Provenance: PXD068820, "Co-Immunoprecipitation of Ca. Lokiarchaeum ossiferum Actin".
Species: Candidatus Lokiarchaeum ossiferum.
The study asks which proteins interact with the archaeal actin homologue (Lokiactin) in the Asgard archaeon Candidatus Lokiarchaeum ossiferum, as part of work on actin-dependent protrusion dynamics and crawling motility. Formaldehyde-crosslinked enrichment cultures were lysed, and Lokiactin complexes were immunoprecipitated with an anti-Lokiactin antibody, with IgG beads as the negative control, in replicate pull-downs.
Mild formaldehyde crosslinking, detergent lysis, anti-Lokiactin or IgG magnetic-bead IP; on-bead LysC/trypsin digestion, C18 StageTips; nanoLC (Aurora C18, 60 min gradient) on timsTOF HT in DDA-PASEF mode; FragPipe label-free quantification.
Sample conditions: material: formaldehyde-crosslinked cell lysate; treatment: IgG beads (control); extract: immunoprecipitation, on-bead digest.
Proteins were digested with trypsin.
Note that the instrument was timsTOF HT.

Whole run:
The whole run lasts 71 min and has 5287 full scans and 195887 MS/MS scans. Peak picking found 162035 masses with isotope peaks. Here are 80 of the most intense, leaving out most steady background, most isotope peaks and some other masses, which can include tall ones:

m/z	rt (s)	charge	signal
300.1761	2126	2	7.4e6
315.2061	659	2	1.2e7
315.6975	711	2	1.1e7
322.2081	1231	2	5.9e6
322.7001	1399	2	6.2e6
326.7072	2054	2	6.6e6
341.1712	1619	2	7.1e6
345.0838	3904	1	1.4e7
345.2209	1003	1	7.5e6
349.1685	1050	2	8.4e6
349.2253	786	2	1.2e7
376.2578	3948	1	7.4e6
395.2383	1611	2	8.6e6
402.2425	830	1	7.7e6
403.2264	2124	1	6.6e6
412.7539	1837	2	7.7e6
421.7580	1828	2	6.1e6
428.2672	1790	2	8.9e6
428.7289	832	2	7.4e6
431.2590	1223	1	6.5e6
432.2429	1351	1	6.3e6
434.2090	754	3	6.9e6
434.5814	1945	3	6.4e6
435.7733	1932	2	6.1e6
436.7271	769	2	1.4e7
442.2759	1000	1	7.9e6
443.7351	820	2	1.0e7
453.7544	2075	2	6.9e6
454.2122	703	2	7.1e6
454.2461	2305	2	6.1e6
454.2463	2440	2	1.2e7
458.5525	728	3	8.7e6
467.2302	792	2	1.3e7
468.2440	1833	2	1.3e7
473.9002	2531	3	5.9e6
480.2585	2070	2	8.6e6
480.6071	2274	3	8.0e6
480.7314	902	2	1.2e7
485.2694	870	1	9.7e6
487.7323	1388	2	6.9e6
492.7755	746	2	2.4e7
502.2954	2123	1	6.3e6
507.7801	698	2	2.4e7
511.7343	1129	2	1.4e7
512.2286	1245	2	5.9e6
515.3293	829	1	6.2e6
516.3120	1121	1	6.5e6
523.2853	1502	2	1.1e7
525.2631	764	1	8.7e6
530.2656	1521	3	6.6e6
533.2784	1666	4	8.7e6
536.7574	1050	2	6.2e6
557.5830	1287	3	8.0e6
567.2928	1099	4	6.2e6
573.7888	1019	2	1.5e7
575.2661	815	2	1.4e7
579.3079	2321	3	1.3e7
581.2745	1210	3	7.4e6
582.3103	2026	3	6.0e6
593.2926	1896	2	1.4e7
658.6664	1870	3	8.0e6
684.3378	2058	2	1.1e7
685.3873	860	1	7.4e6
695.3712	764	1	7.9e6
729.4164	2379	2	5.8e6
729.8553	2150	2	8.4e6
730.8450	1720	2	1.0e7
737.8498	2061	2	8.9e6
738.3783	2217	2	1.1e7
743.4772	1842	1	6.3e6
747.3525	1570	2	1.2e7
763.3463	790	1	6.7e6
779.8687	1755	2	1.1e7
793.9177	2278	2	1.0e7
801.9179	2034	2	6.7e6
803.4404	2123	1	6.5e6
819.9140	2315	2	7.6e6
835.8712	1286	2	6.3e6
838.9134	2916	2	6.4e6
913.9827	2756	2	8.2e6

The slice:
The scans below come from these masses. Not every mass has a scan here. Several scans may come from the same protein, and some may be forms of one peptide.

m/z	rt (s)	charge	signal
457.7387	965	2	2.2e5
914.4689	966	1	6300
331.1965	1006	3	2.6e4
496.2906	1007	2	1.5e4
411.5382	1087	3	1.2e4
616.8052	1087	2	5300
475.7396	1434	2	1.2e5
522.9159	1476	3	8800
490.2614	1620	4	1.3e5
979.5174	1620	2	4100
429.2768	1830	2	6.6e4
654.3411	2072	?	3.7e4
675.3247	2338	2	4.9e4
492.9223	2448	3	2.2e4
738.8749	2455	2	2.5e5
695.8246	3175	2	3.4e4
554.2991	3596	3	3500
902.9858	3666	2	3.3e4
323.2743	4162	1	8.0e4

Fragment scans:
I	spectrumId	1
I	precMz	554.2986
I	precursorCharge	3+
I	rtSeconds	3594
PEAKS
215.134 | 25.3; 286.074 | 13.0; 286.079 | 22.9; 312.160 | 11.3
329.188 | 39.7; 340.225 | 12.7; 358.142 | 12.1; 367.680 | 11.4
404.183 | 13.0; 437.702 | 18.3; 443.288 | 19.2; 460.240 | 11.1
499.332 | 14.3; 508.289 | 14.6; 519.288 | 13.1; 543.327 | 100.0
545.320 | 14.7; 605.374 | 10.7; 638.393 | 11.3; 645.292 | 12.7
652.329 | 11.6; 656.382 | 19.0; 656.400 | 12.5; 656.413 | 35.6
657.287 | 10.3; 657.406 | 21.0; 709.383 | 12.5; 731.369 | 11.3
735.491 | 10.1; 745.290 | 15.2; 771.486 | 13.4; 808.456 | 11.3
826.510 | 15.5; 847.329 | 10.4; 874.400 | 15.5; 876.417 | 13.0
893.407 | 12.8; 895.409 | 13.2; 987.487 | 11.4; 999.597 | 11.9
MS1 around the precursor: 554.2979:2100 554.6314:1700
Peak assignments: 329.188 -> y3; 543.327 -> y5; 656.413 -> y6; 826.510 -> y8; 638.393 -> y6-H2O; 358.142 -> b3-H2O; 645.292 -> b6-H2O; 874.400 -> b9-H2O; 987.487 -> b10-H2O
Interpretation: DLM(+15.99)SSLATGILTIGPR (0.90)

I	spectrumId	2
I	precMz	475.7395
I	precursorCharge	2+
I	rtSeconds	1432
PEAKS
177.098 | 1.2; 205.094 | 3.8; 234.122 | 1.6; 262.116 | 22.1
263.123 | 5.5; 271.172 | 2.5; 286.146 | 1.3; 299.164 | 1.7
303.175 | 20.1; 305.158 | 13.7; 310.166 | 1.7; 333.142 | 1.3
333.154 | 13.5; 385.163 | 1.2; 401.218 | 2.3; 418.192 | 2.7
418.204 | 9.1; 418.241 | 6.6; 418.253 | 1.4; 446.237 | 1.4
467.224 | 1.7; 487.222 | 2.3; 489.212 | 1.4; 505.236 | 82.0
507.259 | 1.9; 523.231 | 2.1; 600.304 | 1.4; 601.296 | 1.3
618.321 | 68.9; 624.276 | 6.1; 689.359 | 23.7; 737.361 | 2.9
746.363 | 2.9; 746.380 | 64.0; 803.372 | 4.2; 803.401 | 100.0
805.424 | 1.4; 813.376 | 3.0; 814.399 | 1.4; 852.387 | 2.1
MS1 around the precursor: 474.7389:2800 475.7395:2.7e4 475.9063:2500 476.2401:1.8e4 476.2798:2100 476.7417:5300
Peak assignments: 303.175 -> y3; 418.204 -> y4; 505.236 -> y5; 618.321 -> y6; 689.359 -> y7; 746.380 -> y8; 803.401 -> y9; 205.094 -> b2; 262.116 -> b3; 333.154 -> b4; 446.237 -> b5; 286.146 -> y3-NH3; 487.222 -> y5-H2O; 600.304 -> y6-H2O; 601.296 -> y6-NH3; 234.122 -> a3; 305.158 -> a4; 418.241 -> a5; 467.224 -> prec-NH3++
Interpretation: FGGAISDGAR (0.99)

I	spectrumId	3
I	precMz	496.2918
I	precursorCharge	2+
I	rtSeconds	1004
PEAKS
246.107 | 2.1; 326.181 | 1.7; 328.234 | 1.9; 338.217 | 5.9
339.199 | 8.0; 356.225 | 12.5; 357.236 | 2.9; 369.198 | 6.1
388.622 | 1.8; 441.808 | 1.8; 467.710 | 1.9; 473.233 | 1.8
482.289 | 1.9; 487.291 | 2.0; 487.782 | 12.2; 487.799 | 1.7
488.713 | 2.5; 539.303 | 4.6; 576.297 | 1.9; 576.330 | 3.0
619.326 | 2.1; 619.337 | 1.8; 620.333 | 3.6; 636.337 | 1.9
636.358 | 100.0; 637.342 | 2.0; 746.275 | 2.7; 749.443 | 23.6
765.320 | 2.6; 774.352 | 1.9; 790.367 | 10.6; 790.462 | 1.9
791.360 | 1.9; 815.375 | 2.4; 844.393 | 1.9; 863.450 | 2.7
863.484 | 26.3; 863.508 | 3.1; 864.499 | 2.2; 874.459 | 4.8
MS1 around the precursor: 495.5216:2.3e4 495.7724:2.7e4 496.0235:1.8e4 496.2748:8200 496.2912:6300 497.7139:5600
Peak assignments: 369.198 -> y3; 482.289 -> y4; 539.303 -> y5; 636.358 -> y6; 749.443 -> y7; 863.484 -> y8; 356.225 -> b3; 619.326 -> y6-NH3; 338.217 -> b3-H2O; 339.199 -> b3-NH3; 328.234 -> a3; 487.291 -> prec-H2O++; 487.782 -> prec-NH3++
Interpretation: KNIPGIGHR (0.99)

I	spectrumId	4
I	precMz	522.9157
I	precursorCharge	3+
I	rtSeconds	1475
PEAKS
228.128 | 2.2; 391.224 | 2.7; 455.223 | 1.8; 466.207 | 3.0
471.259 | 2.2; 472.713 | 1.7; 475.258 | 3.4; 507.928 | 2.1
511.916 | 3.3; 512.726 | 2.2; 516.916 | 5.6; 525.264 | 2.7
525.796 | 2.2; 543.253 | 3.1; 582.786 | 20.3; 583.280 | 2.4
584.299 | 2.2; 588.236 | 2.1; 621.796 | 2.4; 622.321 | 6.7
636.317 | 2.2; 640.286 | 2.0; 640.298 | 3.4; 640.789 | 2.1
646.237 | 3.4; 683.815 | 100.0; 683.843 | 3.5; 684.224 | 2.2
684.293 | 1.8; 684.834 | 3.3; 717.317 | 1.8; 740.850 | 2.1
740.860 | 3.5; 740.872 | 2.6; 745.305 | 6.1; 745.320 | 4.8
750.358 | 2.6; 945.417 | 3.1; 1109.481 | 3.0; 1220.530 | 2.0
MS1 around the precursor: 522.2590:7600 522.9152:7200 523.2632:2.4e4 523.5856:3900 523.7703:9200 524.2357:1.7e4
Peak assignments: 525.264 -> y4; 622.321 -> y5; 582.786 -> y10++; 640.298 -> y11++; 683.815 -> y12++; 945.417 -> b9; 516.916 -> prec-H2O+++
Interpretation: SISDDRGDVPTYNK (0.90)

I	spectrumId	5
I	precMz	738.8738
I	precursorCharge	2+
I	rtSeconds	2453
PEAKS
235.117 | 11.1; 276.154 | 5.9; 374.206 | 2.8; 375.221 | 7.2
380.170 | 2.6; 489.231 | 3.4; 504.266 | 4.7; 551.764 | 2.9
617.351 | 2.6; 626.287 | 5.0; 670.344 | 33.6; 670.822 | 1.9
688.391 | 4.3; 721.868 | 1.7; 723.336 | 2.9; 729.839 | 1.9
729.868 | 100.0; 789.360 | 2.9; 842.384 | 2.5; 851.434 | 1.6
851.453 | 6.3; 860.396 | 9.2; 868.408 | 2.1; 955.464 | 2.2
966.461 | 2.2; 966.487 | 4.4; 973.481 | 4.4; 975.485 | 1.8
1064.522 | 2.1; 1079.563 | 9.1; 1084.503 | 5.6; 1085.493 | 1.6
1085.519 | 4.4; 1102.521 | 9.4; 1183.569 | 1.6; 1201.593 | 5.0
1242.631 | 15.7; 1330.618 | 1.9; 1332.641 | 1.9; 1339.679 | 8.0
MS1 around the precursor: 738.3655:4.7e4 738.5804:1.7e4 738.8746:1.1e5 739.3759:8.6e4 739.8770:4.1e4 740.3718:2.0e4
Peak assignments: 276.154 -> y2; 375.221 -> y3; 504.266 -> y4; 617.351 -> y5; 688.391 -> y6; 851.453 -> y7; 966.487 -> y8; 1079.563 -> y9; 1242.631 -> y10; 1339.679 -> y11; 670.344 -> y11++; 235.117 -> b2; 626.287 -> b5; 789.360 -> b6; 860.396 -> b7; 973.481 -> b8; 1102.521 -> b9; 551.764 -> b9++; 1201.593 -> b10; 1330.618 -> b11; 380.170 -> b3-H2O; 842.384 -> b7-H2O; 955.464 -> b8-H2O; 1084.503 -> b9-H2O; 1183.569 -> b10-H2O; 729.868 -> prec-H2O++; 374.206 -> int(PYL); 723.336 -> int(PYLDYA)
Interpretation: HPYLDYALEVEK (0.99)

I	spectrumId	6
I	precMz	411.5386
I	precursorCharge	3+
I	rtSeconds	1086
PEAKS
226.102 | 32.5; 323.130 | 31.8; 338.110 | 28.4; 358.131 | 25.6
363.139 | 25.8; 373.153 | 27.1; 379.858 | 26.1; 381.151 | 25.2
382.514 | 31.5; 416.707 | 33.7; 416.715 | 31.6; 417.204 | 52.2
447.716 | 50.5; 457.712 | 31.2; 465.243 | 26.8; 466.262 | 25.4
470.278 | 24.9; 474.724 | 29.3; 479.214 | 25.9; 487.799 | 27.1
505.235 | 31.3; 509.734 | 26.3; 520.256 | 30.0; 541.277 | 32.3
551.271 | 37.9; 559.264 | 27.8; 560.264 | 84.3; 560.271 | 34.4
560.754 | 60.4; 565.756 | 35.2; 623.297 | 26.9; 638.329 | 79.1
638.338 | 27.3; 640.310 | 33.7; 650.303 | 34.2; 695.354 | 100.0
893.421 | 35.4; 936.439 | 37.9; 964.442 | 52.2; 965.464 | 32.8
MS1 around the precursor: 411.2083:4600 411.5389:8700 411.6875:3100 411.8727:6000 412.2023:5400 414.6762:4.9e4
Peak assignments: 541.277 -> y6; 638.329 -> y7; 695.354 -> y8; 416.707 -> y9++; 509.734 -> y11++; 560.264 -> y12++; 520.256 -> b5-H2O; 381.151 -> int(ADHG)
Interpretation: LTADHGPAVSGAH (0.99)

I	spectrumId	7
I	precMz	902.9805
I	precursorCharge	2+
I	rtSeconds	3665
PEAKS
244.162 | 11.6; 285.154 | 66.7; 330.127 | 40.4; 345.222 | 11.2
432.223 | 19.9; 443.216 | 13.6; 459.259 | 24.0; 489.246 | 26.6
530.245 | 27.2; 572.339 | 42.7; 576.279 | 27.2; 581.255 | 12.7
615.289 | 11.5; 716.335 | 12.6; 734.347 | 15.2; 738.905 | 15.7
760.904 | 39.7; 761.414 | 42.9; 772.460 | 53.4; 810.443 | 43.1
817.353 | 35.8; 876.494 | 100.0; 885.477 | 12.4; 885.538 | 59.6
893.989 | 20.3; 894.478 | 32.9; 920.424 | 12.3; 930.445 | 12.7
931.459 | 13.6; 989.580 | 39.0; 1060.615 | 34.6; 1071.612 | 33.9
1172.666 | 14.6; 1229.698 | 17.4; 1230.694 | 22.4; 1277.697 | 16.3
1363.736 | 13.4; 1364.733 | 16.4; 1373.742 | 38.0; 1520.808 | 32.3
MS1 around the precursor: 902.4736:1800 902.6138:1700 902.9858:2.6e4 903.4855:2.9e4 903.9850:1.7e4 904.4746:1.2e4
Peak assignments: 345.222 -> y3; 330.127 -> b3; 443.216 -> b4; 530.245 -> b5; 817.353 -> b8; 930.445 -> b9; 894.478 -> prec-NH3++
Interpretation: DDVISSEALNGLFVLGR (0.90)

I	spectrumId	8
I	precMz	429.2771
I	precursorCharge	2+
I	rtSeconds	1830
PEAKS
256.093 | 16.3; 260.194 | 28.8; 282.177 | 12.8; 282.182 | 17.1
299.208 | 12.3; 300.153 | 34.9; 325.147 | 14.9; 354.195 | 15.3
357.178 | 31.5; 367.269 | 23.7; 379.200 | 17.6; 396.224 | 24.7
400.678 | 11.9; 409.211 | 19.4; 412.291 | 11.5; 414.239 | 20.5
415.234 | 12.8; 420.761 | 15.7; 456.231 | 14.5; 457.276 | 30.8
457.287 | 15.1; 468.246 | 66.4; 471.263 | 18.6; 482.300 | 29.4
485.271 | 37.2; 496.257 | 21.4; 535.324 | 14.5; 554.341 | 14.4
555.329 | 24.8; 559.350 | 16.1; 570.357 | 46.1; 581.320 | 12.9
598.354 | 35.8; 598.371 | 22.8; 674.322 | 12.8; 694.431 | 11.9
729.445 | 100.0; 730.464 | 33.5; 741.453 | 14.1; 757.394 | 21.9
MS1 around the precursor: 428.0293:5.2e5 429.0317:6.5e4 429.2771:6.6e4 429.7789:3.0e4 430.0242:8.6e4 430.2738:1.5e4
Peak assignments: 260.194 -> y2; 559.350 -> y5; 729.445 -> y7; 299.208 -> b3; 414.239 -> b4; 485.271 -> b5; 598.354 -> b6; 282.182 -> b3-NH3; 396.224 -> b4-H2O; 468.246 -> b5-NH3; 581.320 -> b6-NH3; 457.276 -> a5; 570.357 -> a6; 420.761 -> prec-NH3++; 300.153 -> int(LDA); 357.178 -> int(GLDA)
Interpretation: KGLDAIIK (0.90)

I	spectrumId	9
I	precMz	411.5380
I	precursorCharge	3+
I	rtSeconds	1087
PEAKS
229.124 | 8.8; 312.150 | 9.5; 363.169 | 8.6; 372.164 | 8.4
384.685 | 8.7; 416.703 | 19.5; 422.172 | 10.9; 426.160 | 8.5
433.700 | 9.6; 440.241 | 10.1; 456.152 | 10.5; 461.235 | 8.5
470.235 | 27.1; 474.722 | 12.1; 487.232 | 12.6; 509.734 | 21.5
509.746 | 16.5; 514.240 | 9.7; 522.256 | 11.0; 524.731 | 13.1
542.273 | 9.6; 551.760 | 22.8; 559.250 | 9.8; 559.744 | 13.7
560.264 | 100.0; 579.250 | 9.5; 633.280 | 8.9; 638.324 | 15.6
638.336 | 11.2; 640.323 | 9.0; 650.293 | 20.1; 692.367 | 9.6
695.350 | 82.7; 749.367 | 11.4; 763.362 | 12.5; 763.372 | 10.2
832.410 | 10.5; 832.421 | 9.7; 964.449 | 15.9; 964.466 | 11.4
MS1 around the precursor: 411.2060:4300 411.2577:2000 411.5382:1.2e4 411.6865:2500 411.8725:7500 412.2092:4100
Same precursor as scan 6 and at about the same time. Shared peaks include scan 6's y7, y8, y9++, y11++ and y12++.
Peak assignments: 470.235 -> y5; 638.324 -> y7; 695.350 -> y8; 832.410 -> y9; 416.703 -> y9++; 509.734 -> y11++; 560.264 -> y12++; 763.372 -> b8
Interpretation: LTADHGPAVSGAH (0.99)

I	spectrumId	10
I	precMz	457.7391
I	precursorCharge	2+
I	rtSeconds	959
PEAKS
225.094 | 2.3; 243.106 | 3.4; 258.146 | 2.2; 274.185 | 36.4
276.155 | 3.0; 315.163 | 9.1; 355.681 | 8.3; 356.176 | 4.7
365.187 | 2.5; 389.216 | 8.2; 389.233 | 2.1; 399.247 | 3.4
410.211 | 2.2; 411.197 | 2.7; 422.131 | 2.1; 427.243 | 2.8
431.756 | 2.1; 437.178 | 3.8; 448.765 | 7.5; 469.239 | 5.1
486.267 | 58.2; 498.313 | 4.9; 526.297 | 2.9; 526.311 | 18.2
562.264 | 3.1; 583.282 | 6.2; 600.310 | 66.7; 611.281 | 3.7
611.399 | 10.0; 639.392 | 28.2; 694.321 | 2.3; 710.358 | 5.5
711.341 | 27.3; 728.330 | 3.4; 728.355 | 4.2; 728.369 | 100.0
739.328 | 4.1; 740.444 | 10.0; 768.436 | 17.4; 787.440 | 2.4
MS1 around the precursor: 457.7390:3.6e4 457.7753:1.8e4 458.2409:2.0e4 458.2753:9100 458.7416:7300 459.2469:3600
Peak assignments: 274.185 -> y2; 389.216 -> y3; 486.267 -> y4; 600.310 -> y5; 728.369 -> y6; 315.163 -> b3; 469.239 -> y4-NH3; 583.282 -> y5-NH3; 710.358 -> y6-H2O; 711.341 -> y6-NH3; 355.681 -> y6-H2O++; 356.176 -> y6-NH3++; 411.197 -> b4-H2O
Interpretation: SVQNPDVR (0.99)

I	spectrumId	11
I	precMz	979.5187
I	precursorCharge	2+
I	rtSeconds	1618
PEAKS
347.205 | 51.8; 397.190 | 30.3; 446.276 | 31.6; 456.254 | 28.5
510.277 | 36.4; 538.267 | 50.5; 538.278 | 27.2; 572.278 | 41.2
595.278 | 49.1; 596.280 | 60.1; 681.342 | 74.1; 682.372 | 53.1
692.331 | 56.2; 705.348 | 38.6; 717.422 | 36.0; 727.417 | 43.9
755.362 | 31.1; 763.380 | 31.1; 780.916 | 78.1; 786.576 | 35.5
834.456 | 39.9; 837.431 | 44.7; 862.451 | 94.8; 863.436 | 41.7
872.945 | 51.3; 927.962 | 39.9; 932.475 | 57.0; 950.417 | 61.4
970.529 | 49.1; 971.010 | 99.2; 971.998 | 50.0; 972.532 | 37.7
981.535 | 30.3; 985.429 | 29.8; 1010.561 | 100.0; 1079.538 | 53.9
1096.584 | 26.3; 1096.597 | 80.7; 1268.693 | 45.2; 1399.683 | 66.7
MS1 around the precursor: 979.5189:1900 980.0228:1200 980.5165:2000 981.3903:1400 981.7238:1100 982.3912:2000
Peak assignments: 347.205 -> y3; 446.276 -> y4; 1096.584 -> y11; 682.372 -> y14++; 538.267 -> b5; 595.278 -> b6; 692.331 -> b7; 763.380 -> b8; 862.451 -> b9; 1399.683 -> b15; 727.417 -> y7-NH3; 863.436 -> y18-H2O++; 834.456 -> a9; 970.529 -> prec-H2O++; 971.010 -> prec-NH3++
Interpretation: LTADHGPAVSGAHNAIVTAR (0.90)

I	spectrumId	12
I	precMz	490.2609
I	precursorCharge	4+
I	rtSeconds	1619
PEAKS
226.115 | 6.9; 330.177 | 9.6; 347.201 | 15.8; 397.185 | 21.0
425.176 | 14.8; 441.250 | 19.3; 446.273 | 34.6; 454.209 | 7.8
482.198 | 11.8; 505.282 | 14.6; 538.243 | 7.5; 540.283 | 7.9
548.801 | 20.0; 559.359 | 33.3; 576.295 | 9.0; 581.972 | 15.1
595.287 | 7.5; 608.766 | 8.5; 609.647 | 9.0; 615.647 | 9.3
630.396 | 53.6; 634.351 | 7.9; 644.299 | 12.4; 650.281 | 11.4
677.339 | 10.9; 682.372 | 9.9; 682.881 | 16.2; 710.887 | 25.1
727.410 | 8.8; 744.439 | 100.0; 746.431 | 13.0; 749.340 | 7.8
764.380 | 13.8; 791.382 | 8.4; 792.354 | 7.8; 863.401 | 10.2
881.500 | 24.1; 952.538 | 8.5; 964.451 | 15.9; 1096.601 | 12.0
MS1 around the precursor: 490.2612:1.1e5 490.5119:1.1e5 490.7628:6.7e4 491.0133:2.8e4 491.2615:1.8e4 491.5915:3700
Same neutral mass as scan 11, at another charge and at about the same time. Shared peaks include that scan's b6, y3, y4, y11 and y14++.
Peak assignments: 347.201 -> y3; 446.273 -> y4; 559.359 -> y5; 630.396 -> y6; 744.439 -> y7; 881.500 -> y8; 441.250 -> y8++; 952.538 -> y9; 505.282 -> y10++; 1096.601 -> y11; 548.801 -> y11++; 682.372 -> y14++; 710.887 -> y15++; 581.972 -> y18+++; 615.647 -> y19+++; 595.287 -> b6; 330.177 -> y3-NH3; 727.410 -> y7-NH3; 540.283 -> y11-NH3++; 425.176 -> int(TADH)
Interpretation: LTADHGPAVSGAHNAIVTAR (0.99)

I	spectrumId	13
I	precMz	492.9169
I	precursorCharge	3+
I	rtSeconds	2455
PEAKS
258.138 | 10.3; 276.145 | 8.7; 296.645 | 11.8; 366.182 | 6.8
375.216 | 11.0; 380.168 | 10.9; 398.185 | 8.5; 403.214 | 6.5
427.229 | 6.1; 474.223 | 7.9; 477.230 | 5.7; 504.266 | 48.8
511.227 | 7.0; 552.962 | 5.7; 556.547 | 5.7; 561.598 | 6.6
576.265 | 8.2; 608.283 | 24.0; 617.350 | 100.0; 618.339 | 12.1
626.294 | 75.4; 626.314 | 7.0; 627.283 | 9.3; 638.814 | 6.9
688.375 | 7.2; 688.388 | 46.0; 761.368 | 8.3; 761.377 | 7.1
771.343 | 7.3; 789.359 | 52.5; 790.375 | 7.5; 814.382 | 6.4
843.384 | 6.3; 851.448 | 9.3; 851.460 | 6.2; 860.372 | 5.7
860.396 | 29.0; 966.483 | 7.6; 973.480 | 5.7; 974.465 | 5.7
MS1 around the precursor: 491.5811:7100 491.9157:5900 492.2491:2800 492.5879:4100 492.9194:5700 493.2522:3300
The same neutral mass as scan 5, at another charge and at about the same time. The peaks in common include scan 5's b6, b7, b8, y4, y5, y6, y7 and y8.
Peak assignments: 504.266 -> y4; 617.350 -> y5; 688.388 -> y6; 851.448 -> y7; 966.483 -> y8; 398.185 -> b3; 626.294 -> b5; 789.359 -> b6; 860.396 -> b7; 973.480 -> b8; 380.168 -> b3-H2O; 608.283 -> b5-H2O; 771.343 -> b6-H2O; 761.368 -> a6
Interpretation: HPYLDYALEVEK (0.99)

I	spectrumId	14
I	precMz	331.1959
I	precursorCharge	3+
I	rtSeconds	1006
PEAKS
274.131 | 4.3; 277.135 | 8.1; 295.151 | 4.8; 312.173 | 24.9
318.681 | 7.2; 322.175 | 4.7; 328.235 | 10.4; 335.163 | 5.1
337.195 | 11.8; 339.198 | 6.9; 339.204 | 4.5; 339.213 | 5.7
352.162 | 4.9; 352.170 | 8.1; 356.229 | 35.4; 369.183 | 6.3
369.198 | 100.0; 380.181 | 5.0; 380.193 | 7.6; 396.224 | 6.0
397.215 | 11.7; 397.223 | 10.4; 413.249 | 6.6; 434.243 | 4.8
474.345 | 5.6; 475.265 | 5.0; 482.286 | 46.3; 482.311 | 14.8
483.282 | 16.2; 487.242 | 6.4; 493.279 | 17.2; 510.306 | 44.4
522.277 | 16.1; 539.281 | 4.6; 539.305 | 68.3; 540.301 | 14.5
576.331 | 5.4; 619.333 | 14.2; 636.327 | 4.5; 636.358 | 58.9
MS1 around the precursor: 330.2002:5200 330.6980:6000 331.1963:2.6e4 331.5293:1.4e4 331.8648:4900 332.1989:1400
The same neutral mass as scan 3, at another charge and at about the same time. The peaks in common include scan 3's b3, y3, y4, y5 and y6.
Peak assignments: 312.173 -> y2; 369.198 -> y3; 482.286 -> y4; 539.305 -> y5; 636.358 -> y6; 318.681 -> y6++; 356.229 -> b3; 510.306 -> b5; 295.151 -> y2-NH3; 352.170 -> y3-NH3; 522.277 -> y5-NH3; 619.333 -> y6-NH3; 339.204 -> b3-NH3; 493.279 -> b5-NH3; 328.235 -> a3; 482.311 -> a5
Interpretation: KNIPGIGHR (0.99)

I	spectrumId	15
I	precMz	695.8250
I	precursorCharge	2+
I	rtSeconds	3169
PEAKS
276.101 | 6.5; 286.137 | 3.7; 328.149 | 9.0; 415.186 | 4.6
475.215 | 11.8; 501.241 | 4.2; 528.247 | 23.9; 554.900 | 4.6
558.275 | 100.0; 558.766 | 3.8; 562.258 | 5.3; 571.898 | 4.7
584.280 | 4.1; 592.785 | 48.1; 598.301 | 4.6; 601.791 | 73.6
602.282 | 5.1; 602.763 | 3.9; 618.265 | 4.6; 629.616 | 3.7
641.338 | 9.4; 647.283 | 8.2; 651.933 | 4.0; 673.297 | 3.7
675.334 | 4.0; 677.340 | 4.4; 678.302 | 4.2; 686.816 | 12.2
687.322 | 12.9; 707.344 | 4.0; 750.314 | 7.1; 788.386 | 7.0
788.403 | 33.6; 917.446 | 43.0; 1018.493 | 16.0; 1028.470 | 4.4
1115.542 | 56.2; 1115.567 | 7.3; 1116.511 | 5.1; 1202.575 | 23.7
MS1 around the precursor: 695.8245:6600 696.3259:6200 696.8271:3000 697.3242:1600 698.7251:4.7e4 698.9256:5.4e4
Peak assignments: 528.247 -> y4; 641.338 -> y5; 788.403 -> y6; 917.446 -> y7; 1018.493 -> y8; 1115.542 -> y9; 558.275 -> y9++; 1202.575 -> y10; 601.791 -> y10++; 276.101 -> b3; 750.314 -> b7; 501.241 -> y8-NH3++; 592.785 -> y10-H2O++; 686.816 -> prec-H2O++; 687.322 -> prec-NH3++; 328.149 -> int(PTE); 475.215 -> int(PTEF); 675.334 -> int(PTEFIS)
Interpretation: GMSPTEFISYMK (0.99)

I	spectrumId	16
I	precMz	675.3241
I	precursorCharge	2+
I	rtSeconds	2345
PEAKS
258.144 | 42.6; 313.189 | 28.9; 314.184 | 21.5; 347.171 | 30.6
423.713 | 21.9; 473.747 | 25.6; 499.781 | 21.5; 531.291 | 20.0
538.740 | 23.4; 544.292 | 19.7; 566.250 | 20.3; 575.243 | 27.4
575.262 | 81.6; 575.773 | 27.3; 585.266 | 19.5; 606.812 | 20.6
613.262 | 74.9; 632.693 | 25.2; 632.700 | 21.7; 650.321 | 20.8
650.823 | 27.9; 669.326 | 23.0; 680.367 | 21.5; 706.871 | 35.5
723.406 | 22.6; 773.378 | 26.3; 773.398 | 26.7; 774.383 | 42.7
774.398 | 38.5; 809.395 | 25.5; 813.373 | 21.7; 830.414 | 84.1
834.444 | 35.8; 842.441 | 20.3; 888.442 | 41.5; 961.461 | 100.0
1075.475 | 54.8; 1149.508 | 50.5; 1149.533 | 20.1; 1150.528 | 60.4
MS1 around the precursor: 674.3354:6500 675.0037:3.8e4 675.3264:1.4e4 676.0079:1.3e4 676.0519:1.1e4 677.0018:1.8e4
Peak assignments: 773.398 -> y6; 830.414 -> y7; 961.461 -> y8; 1149.508 -> y10; 575.262 -> y10++; 258.144 -> b3; 813.373 -> b8; 1075.475 -> b10; 566.250 -> y10-H2O++
Interpretation: SIGMMGHVFDQK (0.99)

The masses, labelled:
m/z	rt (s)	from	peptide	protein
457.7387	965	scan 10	SVQNPDVR	ATP citrate synthase (A0ABY6HJT3)
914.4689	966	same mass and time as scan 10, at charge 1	SVQNPDVR	ATP citrate synthase (A0ABY6HJT3)
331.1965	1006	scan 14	KNIPGIGHR	ATP citrate synthase (A0ABY6HJT3)
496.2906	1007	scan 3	KNIPGIGHR	ATP citrate synthase (A0ABY6HJT3)
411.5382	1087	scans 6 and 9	LTADHGPAVSGAH	ATP citrate synthase (A0ABY6HJT3)
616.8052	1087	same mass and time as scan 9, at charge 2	LTADHGPAVSGAH	ATP citrate synthase (A0ABY6HJT3)
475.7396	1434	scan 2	FGGAISDGAR	ATP citrate synthase (A0ABY6HJT3)
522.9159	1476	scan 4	SISDDRGDVPTYNK	ATP citrate synthase (A0ABY6HJT3)
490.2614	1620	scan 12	LTADHGPAVSGAHNAIVTAR	ATP citrate synthase (A0ABY6HJT3)
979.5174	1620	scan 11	LTADHGPAVSGAHNAIVTAR	ATP citrate synthase (A0ABY6HJT3)
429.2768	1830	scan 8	KGLDAIIK	ATP citrate synthase (A0ABY6HJT3)
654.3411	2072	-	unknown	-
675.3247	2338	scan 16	SIGMMGHVFDQK	ATP citrate synthase (A0ABY6HJT3)
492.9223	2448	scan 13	HPYLDYALEVEK	ATP citrate synthase (A0ABY6HJT3)
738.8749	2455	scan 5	HPYLDYALEVEK	ATP citrate synthase (A0ABY6HJT3)
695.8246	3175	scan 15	GMSPTEFISYMK	ATP citrate synthase (A0ABY6HJT3)
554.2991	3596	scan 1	DLM(+15.99)SSLATGILTIGPR	ATP citrate synthase (A0ABY6HJT3)
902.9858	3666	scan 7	DDVISSEALNGLFVLGR	ATP citrate synthase (A0ABY6HJT3)
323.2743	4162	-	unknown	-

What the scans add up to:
- Scans 1, 2, 3, 4, 5, 6, 7, 8, 9, 10, 11, 12, 13, 14, 15 and 16: 12 peptides of ATP citrate synthase (NEF87_000072, A0ABY6HJT3). These scans cover residues 359-380, 412-431, 435-460, 469-480, 485-493, 496-503, 518-529 and 565-593 of its 610 residues.